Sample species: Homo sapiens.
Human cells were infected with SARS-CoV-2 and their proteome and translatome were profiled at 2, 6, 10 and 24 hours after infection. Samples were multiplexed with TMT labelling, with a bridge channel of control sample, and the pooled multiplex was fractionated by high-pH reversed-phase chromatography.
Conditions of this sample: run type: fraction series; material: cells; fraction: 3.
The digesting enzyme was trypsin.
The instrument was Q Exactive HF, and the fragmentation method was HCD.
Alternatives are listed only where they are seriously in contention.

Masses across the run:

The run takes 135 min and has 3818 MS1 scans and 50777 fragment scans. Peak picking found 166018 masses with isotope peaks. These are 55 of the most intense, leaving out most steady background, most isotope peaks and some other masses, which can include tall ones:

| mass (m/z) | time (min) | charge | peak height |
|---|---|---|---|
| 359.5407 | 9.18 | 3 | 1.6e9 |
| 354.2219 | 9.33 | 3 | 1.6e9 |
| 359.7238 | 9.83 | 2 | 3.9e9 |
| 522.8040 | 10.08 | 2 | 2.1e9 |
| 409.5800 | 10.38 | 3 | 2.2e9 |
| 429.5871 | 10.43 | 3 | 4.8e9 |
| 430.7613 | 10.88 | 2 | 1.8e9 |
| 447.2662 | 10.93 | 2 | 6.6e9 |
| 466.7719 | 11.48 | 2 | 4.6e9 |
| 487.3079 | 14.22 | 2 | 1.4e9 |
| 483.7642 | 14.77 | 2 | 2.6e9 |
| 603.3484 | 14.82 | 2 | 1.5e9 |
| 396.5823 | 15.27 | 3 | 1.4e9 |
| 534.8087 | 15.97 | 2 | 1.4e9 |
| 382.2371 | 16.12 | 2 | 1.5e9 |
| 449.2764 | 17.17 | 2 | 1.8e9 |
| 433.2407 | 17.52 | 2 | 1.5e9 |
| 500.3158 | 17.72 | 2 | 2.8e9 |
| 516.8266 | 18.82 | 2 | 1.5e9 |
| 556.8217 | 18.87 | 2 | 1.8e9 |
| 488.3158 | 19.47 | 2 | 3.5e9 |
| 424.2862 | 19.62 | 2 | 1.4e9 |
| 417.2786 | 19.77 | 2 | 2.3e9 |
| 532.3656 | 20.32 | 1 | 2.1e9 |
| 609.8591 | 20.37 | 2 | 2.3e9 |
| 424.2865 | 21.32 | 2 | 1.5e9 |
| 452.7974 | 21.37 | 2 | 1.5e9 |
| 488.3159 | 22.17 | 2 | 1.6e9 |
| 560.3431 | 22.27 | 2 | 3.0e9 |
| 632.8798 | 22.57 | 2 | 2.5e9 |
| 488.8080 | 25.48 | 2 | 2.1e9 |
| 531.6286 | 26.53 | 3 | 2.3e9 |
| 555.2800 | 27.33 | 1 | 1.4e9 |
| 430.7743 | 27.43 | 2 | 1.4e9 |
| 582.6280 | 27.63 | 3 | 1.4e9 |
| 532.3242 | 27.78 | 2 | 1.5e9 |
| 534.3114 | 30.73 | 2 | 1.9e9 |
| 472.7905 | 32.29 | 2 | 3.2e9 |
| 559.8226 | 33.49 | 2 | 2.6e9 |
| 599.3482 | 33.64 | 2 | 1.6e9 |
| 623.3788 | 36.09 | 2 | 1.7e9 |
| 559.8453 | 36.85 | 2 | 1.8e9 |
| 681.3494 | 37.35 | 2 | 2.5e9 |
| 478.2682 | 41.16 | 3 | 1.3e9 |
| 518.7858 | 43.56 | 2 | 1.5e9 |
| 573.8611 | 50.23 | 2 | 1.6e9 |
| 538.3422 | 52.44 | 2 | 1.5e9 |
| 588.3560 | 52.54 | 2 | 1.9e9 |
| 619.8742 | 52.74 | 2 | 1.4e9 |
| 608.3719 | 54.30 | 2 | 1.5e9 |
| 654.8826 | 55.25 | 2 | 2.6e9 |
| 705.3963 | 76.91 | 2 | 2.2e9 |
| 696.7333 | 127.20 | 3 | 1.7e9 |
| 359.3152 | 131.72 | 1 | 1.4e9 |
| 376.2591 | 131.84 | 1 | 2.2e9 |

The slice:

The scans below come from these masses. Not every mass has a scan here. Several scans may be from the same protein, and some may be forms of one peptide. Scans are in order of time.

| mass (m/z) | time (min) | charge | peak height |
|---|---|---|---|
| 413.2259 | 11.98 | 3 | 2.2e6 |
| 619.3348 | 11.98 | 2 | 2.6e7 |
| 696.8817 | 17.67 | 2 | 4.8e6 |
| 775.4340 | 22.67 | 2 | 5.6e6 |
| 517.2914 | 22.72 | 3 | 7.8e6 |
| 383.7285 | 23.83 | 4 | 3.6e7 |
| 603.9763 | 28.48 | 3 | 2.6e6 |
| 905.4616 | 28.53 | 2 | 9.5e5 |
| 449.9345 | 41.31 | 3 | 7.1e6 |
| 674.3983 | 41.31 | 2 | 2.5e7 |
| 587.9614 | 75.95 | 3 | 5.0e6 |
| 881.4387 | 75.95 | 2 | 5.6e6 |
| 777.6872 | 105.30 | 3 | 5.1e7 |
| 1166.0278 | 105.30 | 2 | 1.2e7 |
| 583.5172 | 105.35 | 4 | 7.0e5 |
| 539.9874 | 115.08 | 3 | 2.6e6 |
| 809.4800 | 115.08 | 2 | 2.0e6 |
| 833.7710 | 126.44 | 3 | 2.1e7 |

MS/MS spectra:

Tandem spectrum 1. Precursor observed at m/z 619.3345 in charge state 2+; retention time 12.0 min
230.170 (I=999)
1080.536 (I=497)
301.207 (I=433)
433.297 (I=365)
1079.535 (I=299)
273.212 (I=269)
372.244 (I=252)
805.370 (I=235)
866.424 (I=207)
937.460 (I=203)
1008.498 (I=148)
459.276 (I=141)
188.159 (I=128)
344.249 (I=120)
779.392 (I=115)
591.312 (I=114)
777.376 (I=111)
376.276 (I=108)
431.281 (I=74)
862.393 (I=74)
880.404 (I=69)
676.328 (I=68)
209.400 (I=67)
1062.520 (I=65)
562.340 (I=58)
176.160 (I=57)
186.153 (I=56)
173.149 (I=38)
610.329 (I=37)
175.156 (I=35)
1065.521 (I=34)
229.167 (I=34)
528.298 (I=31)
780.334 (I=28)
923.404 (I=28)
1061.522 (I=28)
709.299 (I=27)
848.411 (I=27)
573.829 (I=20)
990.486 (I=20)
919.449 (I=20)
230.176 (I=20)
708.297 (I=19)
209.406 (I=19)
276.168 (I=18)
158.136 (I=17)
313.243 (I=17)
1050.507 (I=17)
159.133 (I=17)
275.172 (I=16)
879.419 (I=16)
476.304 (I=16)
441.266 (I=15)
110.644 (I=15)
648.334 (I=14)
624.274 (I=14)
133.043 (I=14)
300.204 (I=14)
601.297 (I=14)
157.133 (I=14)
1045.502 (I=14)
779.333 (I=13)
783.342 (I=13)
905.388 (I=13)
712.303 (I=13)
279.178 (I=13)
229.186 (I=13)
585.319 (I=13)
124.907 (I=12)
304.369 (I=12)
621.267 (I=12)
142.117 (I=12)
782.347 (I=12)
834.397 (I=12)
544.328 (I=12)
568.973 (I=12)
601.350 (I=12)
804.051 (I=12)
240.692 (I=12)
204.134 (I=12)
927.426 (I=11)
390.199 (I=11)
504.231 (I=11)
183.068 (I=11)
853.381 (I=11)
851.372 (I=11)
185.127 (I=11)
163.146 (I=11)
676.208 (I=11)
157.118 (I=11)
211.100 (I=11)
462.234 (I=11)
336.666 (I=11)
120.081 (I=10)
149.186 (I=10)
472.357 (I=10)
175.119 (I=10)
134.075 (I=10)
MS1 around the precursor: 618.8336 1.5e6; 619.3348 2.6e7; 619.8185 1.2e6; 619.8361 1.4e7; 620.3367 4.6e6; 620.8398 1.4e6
Match: [TMT6plex]-AASC[Carbamidomethyl]GEGK[TMT6plex], probability 99%
Ion assignments: immonium C(cam) at 133.04; whole tag at 230.17; a1 at 273.21; b1 at 301.21; a2 at 344.25; b2 at 372.24; y1 at 376.28; y5²⁺ at 390.20; a3 at 431.28; y2 at 433.30; b3-H2O at 441.27; b3 at 459.28; y3-H2O at 544.33; y3 at 562.34; b4-H2O at 601.30; y4-H2O at 601.35; p-H2O²⁺ at 610.33; a5 at 648.33; b5 at 676.33; a6 at 777.38; y5 at 779.39; b6 at 805.37; a7 at 834.40; y6-H2O at 848.41; b7 at 862.39; y6 at 866.42; y7-H2O at 919.45; y7 at 937.46

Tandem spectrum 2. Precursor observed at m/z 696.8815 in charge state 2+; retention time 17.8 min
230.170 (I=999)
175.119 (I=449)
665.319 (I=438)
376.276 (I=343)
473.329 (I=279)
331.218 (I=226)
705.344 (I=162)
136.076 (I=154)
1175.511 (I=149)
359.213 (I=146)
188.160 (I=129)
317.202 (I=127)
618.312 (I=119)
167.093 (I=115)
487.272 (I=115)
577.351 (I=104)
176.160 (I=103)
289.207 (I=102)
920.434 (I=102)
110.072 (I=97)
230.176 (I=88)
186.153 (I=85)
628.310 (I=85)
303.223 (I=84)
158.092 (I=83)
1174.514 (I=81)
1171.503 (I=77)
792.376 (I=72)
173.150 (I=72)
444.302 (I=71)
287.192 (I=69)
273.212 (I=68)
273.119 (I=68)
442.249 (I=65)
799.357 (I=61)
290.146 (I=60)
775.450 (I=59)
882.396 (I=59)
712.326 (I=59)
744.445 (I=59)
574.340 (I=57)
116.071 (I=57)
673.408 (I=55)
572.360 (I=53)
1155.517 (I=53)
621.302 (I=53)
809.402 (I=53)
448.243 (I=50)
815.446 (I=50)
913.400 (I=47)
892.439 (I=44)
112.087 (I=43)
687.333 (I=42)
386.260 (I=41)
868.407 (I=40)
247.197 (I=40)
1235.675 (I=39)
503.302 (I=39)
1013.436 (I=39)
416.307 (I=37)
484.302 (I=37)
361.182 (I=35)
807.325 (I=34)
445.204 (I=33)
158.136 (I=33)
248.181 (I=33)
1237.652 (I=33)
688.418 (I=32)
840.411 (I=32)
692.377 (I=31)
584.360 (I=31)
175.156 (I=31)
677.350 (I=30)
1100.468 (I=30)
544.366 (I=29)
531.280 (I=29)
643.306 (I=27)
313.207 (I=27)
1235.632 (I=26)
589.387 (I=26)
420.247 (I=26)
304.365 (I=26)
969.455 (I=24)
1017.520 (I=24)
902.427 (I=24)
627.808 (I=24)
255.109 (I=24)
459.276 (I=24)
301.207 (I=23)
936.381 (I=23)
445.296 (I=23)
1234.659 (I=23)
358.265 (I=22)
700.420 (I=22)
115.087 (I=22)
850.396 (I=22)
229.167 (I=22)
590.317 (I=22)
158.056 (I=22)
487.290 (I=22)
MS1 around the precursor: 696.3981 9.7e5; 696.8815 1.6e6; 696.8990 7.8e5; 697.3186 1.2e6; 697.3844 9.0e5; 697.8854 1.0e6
Match: [TMT6plex]-EQMSSQPK[TMT6plex], probability 99%
Ion assignments: whole tag at 230.17; a1 at 331.22; y1-H2O at 358.27; b1 at 359.21; y1 at 376.28; a2 at 459.28; y2 at 473.33; b2 at 487.27; y3-NH3 at 584.36; a3 at 590.32; b3 at 618.31; a4 at 677.35; b4-H2O at 687.33; y4 at 688.42; b4 at 705.34; y5 at 775.45; b5 at 792.38; a6 at 892.44; b6-H2O at 902.43; b6 at 920.43; y7-NH3 at 1017.52

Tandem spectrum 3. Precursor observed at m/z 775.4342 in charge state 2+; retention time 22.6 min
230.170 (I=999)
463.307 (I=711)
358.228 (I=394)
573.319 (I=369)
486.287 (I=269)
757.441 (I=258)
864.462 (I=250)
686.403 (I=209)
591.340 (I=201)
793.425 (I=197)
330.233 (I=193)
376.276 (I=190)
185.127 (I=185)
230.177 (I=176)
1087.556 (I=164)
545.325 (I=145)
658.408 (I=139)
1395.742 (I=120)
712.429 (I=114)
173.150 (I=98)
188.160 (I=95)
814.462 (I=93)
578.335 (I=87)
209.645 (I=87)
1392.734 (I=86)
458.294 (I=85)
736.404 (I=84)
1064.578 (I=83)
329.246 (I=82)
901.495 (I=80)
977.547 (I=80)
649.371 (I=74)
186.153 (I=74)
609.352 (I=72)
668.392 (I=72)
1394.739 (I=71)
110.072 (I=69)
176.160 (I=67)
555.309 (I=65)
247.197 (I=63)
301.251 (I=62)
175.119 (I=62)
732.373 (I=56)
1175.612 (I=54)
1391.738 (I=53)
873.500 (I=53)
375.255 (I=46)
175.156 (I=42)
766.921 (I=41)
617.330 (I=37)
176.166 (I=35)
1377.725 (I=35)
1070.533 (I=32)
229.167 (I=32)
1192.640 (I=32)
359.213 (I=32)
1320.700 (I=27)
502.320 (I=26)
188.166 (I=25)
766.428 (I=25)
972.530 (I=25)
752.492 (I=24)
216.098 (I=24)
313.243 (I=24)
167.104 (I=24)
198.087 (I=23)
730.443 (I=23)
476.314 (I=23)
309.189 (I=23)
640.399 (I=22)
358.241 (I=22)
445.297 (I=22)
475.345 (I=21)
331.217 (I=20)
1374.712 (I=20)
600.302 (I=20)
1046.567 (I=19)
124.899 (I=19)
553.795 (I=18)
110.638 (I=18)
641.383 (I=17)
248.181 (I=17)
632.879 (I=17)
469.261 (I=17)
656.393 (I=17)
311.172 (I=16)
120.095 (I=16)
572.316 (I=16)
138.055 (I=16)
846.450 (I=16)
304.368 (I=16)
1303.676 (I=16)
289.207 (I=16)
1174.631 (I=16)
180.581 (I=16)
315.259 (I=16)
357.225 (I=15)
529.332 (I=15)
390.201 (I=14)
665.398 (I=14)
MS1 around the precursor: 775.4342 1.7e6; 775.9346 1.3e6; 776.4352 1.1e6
Match: [TMT6plex]-QQSIAGSADSK[TMT6plex], probability 99%
Ion assignments: int IA at 185.13; int QS-H2O at 198.09; int QS at 216.10; whole tag at 230.17; a1 at 330.23; b1 at 358.23; y1 at 376.28; y2-H2O at 445.30; a2 at 458.29; y2 at 463.31; b2-NH3 at 469.26; b2 at 486.29; a3 at 545.33; b3-H2O at 555.31; b3 at 573.32; y3 at 578.34; y4 at 649.37; a4 at 658.41; b4-H2O at 668.39; b4 at 686.40; y5 at 736.40; b5 at 757.44; p-H2O²⁺ at 766.43; p-NH3²⁺ at 766.92; y6 at 793.43; b6 at 814.46; y7-H2O at 846.45; y7 at 864.46; a7 at 873.50; b7 at 901.50; b8 at 972.53; y8 at 977.55; y9-H2O at 1046.57; y9 at 1064.58; b9-NH3 at 1070.53; b9 at 1087.56; y10-H2O at 1174.63; y10-NH3 at 1175.61; y10 at 1192.64

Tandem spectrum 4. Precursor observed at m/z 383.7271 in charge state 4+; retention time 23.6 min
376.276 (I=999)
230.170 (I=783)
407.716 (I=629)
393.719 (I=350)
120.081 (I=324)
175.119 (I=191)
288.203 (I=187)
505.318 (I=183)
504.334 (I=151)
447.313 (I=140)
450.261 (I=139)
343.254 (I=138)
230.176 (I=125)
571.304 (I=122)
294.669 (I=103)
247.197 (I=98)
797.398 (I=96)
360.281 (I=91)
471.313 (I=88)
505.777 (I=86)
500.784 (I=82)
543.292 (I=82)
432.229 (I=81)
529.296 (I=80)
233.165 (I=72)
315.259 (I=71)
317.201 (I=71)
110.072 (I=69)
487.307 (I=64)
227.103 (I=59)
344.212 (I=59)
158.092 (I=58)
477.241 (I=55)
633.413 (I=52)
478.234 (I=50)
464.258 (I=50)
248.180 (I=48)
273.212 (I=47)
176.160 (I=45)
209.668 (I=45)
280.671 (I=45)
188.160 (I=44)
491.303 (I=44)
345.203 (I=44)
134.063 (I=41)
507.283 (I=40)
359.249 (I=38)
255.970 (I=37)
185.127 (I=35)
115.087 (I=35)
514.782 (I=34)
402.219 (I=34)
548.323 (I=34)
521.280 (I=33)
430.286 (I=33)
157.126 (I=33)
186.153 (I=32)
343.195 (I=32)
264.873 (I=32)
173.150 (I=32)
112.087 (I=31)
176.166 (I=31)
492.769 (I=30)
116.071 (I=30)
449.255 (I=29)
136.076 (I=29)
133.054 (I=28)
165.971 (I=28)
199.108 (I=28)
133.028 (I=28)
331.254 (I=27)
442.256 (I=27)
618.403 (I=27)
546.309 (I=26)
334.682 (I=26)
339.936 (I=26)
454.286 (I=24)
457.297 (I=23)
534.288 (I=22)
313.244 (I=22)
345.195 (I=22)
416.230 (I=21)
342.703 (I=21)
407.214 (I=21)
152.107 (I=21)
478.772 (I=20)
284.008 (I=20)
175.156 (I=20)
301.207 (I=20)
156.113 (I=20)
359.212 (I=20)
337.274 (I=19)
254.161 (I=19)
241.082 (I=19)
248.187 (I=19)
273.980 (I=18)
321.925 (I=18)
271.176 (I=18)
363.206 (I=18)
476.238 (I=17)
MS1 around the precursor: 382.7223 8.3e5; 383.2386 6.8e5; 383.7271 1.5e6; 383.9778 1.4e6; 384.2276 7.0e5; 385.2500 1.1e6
Match: [TMT6plex]-SDRPELTGAK[TMT6plex], probability 99%
Ion assignments: immonium R-NH3 at 112.09; whole tag at 230.17; b3²⁺ at 294.67; b1 at 317.20; b4-NH3²⁺ at 334.68; b4²⁺ at 343.20; y1-NH3 at 359.25; y1 at 376.28; b5²⁺ at 407.72; y2-NH3 at 430.29; b2 at 432.23; y2 at 447.31; b6²⁺ at 464.26; y3-NH3 at 487.31; y3 at 504.33; b7-H2O²⁺ at 505.78; b7²⁺ at 514.78; b8-H2O²⁺ at 534.29; b8²⁺ at 543.29; b3-NH3 at 571.30; b5-NH3 at 797.40

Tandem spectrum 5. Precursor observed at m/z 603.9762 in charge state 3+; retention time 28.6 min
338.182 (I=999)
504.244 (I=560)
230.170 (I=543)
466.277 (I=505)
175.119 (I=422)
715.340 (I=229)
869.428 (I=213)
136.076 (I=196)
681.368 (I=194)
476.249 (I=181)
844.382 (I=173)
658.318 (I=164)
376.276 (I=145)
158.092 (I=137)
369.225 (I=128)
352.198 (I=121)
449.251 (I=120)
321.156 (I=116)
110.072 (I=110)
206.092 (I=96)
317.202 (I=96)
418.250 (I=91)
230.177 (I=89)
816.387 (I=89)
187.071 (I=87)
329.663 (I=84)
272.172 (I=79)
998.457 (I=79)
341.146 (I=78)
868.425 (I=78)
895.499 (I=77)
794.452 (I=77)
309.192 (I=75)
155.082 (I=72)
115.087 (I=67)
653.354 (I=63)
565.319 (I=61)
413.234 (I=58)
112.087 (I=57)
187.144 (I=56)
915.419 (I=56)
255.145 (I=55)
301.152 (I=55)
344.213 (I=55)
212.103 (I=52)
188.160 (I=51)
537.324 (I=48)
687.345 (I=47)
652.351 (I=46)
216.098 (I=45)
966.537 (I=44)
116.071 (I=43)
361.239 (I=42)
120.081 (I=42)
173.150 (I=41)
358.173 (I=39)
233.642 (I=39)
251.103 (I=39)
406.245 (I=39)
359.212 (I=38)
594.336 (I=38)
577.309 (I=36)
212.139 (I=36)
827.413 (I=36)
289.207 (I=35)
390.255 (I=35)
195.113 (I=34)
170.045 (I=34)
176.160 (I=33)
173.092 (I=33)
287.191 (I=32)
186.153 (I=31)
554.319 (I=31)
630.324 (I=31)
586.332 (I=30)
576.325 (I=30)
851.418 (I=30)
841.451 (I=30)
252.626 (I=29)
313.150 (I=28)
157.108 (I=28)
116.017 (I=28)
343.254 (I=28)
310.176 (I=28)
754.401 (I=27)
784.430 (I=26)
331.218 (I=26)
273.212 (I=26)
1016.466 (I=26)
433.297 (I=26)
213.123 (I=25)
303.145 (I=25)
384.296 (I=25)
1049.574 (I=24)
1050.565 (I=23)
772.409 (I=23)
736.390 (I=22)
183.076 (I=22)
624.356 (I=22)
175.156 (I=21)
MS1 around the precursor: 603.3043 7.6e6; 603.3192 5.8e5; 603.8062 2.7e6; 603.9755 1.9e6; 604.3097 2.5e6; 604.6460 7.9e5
Match: [TMT6plex]-GGC[Carbamidomethyl]PGGEATLSQPPPR, probability 99%
Ion assignments: immonium R-NH3 at 112.09; int PG at 155.08; y1-H2O at 157.11; y1-NH3 at 158.09; int AT at 173.09; y1 at 175.12; int GE at 187.07; int PP at 195.11; int PGG at 212.10; int SQ at 216.10; whole tag at 230.17; y4²⁺ at 233.64; y2-NH3 at 255.15; y2 at 272.17; b1 at 287.19; int SQP at 313.15; int PGGE at 341.15; b2 at 344.21; y3-NH3 at 352.20; y3 at 369.23; y4-NH3 at 449.25; y4 at 466.28; a3 at 476.25; b3 at 504.24; y5-NH3 at 577.31; y5 at 594.34; a5 at 630.32; b5 at 658.32; y6 at 681.37; a6 at 687.35; b6 at 715.34; y7 at 794.45; a7 at 816.39; b7 at 844.38; y8 at 895.50; b8 at 915.42; y9 at 966.54; b9-H2O at 998.46; b9 at 1016.47

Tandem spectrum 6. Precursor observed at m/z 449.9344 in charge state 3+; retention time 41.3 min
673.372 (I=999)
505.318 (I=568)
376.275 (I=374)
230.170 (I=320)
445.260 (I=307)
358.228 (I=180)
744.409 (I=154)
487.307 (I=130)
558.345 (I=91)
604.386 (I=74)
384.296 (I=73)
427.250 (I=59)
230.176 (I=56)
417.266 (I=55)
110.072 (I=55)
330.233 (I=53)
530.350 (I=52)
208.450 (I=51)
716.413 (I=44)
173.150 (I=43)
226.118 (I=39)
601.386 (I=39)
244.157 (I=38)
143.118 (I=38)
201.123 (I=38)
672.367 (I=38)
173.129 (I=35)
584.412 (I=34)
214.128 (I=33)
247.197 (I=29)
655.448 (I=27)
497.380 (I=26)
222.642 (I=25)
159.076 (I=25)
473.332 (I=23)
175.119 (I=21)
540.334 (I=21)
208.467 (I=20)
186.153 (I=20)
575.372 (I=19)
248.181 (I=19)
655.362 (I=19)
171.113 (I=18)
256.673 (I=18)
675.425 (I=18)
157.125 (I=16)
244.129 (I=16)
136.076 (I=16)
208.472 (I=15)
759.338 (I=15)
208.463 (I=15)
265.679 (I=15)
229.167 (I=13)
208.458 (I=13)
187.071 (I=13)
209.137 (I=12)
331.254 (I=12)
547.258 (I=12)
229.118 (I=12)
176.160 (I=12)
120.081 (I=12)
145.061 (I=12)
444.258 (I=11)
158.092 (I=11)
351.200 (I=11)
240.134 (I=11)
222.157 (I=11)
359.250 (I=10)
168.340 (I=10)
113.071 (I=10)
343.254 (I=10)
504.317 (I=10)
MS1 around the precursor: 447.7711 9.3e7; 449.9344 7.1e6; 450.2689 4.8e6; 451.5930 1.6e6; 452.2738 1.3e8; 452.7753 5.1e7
Match: [TMT6plex]-QSLDAVEK[TMT6plex], probability 99%
Ion assignments: int AV-CO at 143.12; int DA-CO at 159.08; int AV at 171.11; int SL-CO at 173.13; int DA at 187.07; int SL at 201.12; int LD at 229.12; whole tag at 230.17; y2-H2O²⁺ at 244.16; a1 at 330.23; b1 at 358.23; y1-NH3 at 359.25; y1 at 376.28; a2 at 417.27; b2-H2O at 427.25; p-NH3³⁺ at 444.26; b2 at 445.26; y2-H2O at 487.31; y2 at 505.32; a3 at 530.35; b3-H2O at 540.33; b3 at 558.35; y3 at 604.39; b4-H2O at 655.36; b4 at 673.37; y4 at 675.43; a5 at 716.41; b5 at 744.41

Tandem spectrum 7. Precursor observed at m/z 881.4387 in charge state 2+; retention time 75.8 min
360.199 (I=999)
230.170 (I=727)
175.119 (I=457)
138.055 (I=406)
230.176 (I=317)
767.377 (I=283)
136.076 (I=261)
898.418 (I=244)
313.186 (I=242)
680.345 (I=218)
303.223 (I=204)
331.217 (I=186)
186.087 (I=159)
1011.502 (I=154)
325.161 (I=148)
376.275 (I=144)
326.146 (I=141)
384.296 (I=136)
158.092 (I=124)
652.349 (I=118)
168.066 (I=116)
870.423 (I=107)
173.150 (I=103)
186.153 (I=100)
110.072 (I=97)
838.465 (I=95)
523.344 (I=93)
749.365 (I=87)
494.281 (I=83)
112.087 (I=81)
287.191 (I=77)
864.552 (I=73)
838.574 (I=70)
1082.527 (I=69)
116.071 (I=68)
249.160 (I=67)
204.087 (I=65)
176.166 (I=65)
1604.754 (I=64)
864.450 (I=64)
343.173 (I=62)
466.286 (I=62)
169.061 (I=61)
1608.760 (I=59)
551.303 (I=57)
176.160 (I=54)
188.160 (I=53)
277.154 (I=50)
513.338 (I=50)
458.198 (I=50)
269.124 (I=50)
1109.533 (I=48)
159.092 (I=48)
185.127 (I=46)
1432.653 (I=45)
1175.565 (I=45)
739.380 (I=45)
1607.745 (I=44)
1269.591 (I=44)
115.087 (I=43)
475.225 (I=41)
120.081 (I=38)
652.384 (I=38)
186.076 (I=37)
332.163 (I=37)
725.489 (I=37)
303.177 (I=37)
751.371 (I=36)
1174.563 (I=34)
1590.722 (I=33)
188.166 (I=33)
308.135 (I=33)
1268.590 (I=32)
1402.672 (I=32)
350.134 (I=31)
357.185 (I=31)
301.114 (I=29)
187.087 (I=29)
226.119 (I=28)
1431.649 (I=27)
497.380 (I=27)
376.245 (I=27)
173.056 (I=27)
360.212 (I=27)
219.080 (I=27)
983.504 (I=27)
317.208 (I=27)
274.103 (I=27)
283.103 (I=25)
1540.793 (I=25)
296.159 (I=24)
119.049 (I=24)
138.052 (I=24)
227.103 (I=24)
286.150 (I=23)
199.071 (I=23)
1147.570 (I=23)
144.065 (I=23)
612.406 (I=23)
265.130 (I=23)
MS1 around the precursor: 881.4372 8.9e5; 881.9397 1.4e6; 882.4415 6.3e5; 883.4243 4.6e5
Match: [TMT6plex]-TYGESMLYLDGQR, probability 99%
Ion assignments: immonium R-NH3 at 112.09; immonium Y at 136.08; y1-NH3 at 158.09; int DG at 173.06; y1 at 175.12; int GQ at 186.09; int SM at 219.08; whole tag at 230.17; int LY-CO at 249.16; int GES at 274.10; int LY at 277.15; y2-NH3 at 286.15; int DGQ at 301.11; y2 at 303.18; a1 at 303.22; b1 at 331.22; int SML at 332.16; y3-NH3 at 343.17; int YGE at 350.13; y3 at 360.20; y4-NH3 at 458.20; a2 at 466.29; y4 at 475.23; b2 at 494.28; b3 at 551.30; a4 at 652.35; b4 at 680.35; a5 at 739.38; b5-H2O at 749.37; y6 at 751.37; b5 at 767.38; y7 at 864.45; a6 at 870.42; b6 at 898.42; a7 at 983.50; b7 at 1011.50; y9 at 1082.53; b8 at 1174.56; b8 M+1 at 1175.57; y11 at 1268.59; y11 M+1 at 1269.59; b10 at 1402.67; y12 at 1431.65; y12 M+1 at 1432.65

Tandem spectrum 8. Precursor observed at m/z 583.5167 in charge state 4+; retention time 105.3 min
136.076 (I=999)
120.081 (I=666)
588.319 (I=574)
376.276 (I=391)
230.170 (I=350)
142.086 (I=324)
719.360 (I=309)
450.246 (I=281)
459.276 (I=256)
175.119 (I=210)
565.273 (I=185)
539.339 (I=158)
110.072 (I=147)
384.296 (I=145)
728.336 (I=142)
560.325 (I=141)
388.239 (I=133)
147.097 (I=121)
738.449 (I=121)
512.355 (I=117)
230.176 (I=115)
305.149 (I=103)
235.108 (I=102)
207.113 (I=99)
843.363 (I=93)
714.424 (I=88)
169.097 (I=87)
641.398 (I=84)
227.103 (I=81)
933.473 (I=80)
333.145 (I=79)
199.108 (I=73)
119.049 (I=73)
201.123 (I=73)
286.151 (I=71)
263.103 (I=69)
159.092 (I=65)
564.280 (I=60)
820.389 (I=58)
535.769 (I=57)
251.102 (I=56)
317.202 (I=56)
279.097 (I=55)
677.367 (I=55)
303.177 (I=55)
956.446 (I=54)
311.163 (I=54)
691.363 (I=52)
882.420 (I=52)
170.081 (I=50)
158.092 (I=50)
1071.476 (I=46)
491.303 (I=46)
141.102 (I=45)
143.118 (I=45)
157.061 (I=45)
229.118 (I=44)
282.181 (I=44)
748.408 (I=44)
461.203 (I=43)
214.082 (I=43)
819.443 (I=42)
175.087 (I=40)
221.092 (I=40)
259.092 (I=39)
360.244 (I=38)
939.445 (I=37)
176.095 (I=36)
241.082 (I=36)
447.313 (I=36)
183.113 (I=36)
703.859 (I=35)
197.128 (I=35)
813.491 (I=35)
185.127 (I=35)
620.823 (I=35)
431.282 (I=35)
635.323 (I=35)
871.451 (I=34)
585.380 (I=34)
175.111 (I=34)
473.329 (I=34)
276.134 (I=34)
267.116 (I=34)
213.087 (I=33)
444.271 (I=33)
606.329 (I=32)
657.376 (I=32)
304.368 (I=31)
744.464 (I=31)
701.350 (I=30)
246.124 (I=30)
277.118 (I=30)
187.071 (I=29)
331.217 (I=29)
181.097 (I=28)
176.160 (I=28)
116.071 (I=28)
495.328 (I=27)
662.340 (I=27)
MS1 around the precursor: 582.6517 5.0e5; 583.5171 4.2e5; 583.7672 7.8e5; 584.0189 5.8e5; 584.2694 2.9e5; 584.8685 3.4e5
Match: [TMT6plex]-SAAEMYGSSFDLDYDFQR, probability 99%
Ion assignments: immonium F at 120.08; immonium Y at 136.08; y1-NH3 at 158.09; y1 at 175.12; int DL-CO at 201.12; int SF-CO at 207.11; int YG at 221.09; int DL at 229.12; whole tag at 230.17; int SF at 235.11; int DY-CO at 251.10; int FD at 263.10; int FQ at 276.13; int DY at 279.10; y2-NH3 at 286.15; y2 at 303.18; b1 at 317.20; a2 at 360.24; b2 at 388.24; a3 at 431.28; y3 at 450.25; b3 at 459.28; a4 at 560.33; y4 at 565.27; b4 at 588.32; a5 at 691.36; b5-H2O at 701.35; b5 at 719.36; y5 at 728.34; y6 at 843.36; b6 at 882.42; b7 at 939.45; y7 at 956.45; y8 at 1071.48

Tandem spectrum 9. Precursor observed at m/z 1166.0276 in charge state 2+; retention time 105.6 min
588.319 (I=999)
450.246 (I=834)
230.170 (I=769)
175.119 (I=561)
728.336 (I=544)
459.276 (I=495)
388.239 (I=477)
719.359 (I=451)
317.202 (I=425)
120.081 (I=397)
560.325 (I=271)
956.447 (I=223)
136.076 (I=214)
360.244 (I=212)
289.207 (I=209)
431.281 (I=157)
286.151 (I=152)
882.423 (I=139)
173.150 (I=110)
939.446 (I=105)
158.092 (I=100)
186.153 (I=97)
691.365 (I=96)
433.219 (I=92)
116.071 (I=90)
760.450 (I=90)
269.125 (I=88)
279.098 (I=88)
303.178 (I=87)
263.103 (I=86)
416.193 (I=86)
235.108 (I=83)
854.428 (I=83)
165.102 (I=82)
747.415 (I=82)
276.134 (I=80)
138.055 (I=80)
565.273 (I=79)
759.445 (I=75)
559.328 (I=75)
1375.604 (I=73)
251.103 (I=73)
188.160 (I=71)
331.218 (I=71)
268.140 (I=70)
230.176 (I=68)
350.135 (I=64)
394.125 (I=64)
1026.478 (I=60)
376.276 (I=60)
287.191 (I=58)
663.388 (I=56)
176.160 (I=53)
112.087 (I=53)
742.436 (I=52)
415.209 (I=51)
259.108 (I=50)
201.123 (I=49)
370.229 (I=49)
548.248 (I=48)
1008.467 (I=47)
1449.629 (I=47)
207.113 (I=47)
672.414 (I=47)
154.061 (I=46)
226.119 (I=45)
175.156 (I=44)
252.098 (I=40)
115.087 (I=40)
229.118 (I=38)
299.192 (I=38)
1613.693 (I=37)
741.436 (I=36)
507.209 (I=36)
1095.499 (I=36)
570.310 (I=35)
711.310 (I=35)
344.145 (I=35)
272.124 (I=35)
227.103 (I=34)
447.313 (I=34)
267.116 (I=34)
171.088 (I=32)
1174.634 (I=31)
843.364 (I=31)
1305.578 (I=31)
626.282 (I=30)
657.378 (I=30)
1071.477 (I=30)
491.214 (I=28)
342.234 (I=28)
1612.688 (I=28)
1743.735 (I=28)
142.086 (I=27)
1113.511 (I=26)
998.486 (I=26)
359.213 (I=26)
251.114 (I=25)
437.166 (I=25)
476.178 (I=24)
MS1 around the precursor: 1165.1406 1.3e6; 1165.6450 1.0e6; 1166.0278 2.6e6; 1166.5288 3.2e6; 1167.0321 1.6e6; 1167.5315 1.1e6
Same neutral mass as scan 8, at another charge and at about the same time. Recurring here: scan 8's y1, y2, y3, y4, y5, y6, y7 and y8.
Match: [TMT6plex]-SAAEMYGSSFDLDYDFQR, probability 99%
Ion assignments: immonium R-NH3 at 112.09; immonium F at 120.08; immonium Y at 136.08; y1-NH3 at 158.09; y1 at 175.12; int DL-CO at 201.12; int SF-CO at 207.11; int DL at 229.12; whole tag at 230.17; int SF at 235.11; int DY-CO at 251.10; int FD at 263.10; int AAE at 272.12; int FQ at 276.13; int DY at 279.10; y2-NH3 at 286.15; a1 at 289.21; y2 at 303.18; b1 at 317.20; int DLD at 344.15; int SFD at 350.14; a2 at 360.24; b2-H2O at 370.23; b2 at 388.24; int DYD at 394.13; a3 at 431.28; y3-NH3 at 433.22; int SSFD at 437.17; y3 at 450.25; b3 at 459.28; int FDLD at 491.21; int DLDY at 507.21; y4-NH3 at 548.25; a4 at 560.33; y4 at 565.27; b4-H2O at 570.31; b4 at 588.32; a5 at 691.37; y5-NH3 at 711.31; b5 at 719.36; y5 at 728.34; y6 at 843.36; a6 at 854.43; b6 at 882.42; b7 at 939.45; y7 at 956.45; a8 at 998.49; b8-H2O at 1008.47; b8 at 1026.48; y8 at 1071.48; b9-H2O at 1095.50; b9 at 1113.51; y10 at 1305.58; b11 at 1375.60; y12 at 1449.63; y13 at 1612.69; y13 M+1 at 1613.69; y14 at 1743.74

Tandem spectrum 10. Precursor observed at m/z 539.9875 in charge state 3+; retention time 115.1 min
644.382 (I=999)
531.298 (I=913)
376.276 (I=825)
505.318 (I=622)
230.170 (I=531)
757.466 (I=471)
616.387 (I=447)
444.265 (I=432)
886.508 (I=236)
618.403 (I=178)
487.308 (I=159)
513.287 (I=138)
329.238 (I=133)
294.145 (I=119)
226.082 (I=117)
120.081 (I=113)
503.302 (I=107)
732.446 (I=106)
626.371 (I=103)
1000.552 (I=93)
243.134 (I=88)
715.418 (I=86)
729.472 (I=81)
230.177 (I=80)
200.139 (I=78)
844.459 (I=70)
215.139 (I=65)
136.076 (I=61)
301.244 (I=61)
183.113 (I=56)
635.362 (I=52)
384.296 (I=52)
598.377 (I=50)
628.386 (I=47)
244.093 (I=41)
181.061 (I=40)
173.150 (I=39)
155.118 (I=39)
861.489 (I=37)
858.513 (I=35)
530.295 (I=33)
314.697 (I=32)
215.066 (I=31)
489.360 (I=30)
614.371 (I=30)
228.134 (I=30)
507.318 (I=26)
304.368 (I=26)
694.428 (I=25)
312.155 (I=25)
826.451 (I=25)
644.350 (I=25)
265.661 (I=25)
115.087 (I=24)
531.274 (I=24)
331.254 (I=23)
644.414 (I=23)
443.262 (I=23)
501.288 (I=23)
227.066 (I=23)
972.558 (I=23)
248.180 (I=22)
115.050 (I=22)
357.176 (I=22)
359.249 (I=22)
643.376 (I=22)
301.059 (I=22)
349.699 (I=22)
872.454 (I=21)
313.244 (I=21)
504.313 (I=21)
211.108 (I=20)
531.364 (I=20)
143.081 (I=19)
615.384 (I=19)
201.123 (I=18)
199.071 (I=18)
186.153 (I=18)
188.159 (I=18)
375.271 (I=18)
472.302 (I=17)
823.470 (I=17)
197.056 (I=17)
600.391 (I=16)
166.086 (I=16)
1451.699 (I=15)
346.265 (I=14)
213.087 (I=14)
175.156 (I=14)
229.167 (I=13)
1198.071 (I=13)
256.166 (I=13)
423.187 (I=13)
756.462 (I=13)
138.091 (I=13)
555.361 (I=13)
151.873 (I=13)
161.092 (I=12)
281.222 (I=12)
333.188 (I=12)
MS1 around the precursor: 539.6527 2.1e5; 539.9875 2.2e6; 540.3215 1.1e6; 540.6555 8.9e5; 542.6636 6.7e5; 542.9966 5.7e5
Match: [TMT6plex]-VDSLLENLEK[TMT6plex], probability 99%
Ion assignments: int SL-H2O at 183.11; int NL-CO at 200.14; int SL at 201.12; int LE-CO at 215.14; int EN-H2O at 226.08; int NL at 228.13; whole tag at 230.17; int LE at 243.13; int EN at 244.09; a1 at 301.24; b1 at 329.24; int LEN at 357.18; y1-NH3 at 359.25; y1 at 376.28; b2 at 444.27; y2-H2O at 487.31; a3 at 503.30; y2 at 505.32; b3-H2O at 513.29; b3 at 531.30; y3-H2O at 600.39; a4 at 616.39; y3 at 618.40; b4-H2O at 626.37; b4 at 644.38; y4-NH3 at 715.42; a5 at 729.47; y4 at 732.45; b5 at 757.47; y5-NH3 at 844.46; a6 at 858.51; y5 at 861.49; b6 at 886.51; a7 at 972.56; b7 at 1000.55

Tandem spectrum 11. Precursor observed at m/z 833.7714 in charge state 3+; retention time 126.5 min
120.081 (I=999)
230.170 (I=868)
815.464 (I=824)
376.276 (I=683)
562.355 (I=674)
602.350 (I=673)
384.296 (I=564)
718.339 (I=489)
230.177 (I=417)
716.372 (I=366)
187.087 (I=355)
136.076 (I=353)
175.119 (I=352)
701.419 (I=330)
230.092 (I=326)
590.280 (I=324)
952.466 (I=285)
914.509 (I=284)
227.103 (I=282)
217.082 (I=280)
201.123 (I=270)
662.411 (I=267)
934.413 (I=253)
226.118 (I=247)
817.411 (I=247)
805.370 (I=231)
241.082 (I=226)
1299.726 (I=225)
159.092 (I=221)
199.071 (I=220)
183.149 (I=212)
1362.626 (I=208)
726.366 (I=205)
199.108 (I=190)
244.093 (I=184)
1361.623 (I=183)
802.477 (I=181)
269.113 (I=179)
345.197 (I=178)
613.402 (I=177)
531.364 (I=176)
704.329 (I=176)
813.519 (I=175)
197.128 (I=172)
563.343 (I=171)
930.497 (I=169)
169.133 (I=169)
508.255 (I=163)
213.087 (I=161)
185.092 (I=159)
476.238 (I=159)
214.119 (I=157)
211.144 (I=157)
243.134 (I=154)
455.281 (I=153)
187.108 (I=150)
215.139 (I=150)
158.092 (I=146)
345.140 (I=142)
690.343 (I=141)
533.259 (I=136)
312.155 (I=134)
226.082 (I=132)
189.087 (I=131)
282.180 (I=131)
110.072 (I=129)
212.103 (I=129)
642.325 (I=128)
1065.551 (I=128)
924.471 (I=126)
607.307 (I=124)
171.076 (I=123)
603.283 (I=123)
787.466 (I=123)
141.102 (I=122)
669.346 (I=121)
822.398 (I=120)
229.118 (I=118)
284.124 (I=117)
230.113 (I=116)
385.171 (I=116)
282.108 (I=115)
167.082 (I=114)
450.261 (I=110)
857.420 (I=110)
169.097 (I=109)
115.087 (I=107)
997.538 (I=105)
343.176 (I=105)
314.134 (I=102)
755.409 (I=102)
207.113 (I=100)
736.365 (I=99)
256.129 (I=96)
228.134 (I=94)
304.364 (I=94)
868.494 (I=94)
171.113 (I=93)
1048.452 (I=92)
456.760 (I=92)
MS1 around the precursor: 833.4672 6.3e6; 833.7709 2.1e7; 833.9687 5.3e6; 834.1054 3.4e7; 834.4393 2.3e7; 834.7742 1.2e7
Match: [TMT6plex]-GPAFVNPLIPESPEEEELFR, probability 90%
Ion assignments: immonium F at 120.08; y1-NH3 at 158.09; y1 at 175.12; whole tag at 230.17; b3 at 455.28; b4 at 602.35; b5 at 701.42; a6 at 787.47; y6-NH3 at 805.37; b6 at 815.46; y6 at 822.40; y7-NH3 at 934.41; y11 at 1361.62; y11 M+1 at 1362.63

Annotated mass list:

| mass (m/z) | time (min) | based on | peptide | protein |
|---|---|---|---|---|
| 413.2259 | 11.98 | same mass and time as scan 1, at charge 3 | [TMT6plex]-AASC[Carbamidomethyl]GEGK[TMT6plex] | CIAPIN1 |
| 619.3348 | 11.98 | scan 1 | [TMT6plex]-AASC[Carbamidomethyl]GEGK[TMT6plex] | CIAPIN1 |
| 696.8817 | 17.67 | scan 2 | [TMT6plex]-EQMSSQPK[TMT6plex] | CIAPIN1 |
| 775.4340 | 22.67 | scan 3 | [TMT6plex]-QQSIAGSADSK[TMT6plex] | AIMP1 |
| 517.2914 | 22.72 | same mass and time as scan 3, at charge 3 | [TMT6plex]-QQSIAGSADSK[TMT6plex] | AIMP1 |
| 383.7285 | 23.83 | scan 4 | [TMT6plex]-SDRPELTGAK[TMT6plex] | ETFA |
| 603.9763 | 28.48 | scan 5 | [TMT6plex]-GGC[Carbamidomethyl]PGGEATLSQPPPR | BTF3 |
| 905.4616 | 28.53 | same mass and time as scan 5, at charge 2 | [TMT6plex]-GGC[Carbamidomethyl]PGGEATLSQPPPR | BTF3 |
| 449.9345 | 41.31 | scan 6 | [TMT6plex]-QSLDAVEK[TMT6plex] | CPT1A |
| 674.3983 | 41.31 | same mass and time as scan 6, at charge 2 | [TMT6plex]-QSLDAVEK[TMT6plex] | CPT1A |
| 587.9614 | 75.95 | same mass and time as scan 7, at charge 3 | [TMT6plex]-TYGESMLYLDGQR | ACOT9 |
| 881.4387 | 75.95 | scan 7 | [TMT6plex]-TYGESMLYLDGQR | ACOT9 |
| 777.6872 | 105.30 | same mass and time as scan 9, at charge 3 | [TMT6plex]-SAAEMYGSSFDLDYDFQR | HNRNPC |
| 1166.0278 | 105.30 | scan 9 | [TMT6plex]-SAAEMYGSSFDLDYDFQR | HNRNPC |
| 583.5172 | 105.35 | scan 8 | [TMT6plex]-SAAEMYGSSFDLDYDFQR | HNRNPC |
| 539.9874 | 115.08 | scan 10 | [TMT6plex]-VDSLLENLEK[TMT6plex] | HNRNPC (or a close relative) |
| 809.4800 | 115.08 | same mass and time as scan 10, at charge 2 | [TMT6plex]-VDSLLENLEK[TMT6plex] | HNRNPC (or a close relative) |
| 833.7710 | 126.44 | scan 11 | [TMT6plex]-GPAFVNPLIPESPEEEELFR | ACOT9 |

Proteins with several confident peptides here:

- Scans 1 and 2: 2 peptides of Anamorsin (CIAPIN1, Q6FI81). These scans cover residues 234-241 and 264-271 of its 312 residues.
- Scans 7 and 11: 2 peptides of Acyl-coenzyme A thioesterase 9, mitochondrial (ACOT9, Q9Y305). These scans cover residues 212-231 and 408-420 of its 439 residues.
- Scans 8, 9 and 10: 2 peptides of Isoform C1 of Heterogeneous nuclear ribonucleoproteins C1/C2 (HNRNPC, P07910-2). These scans cover residues 100-117 and 194-203 of its 293 residues. 1 of the peptides could also come from a close relative.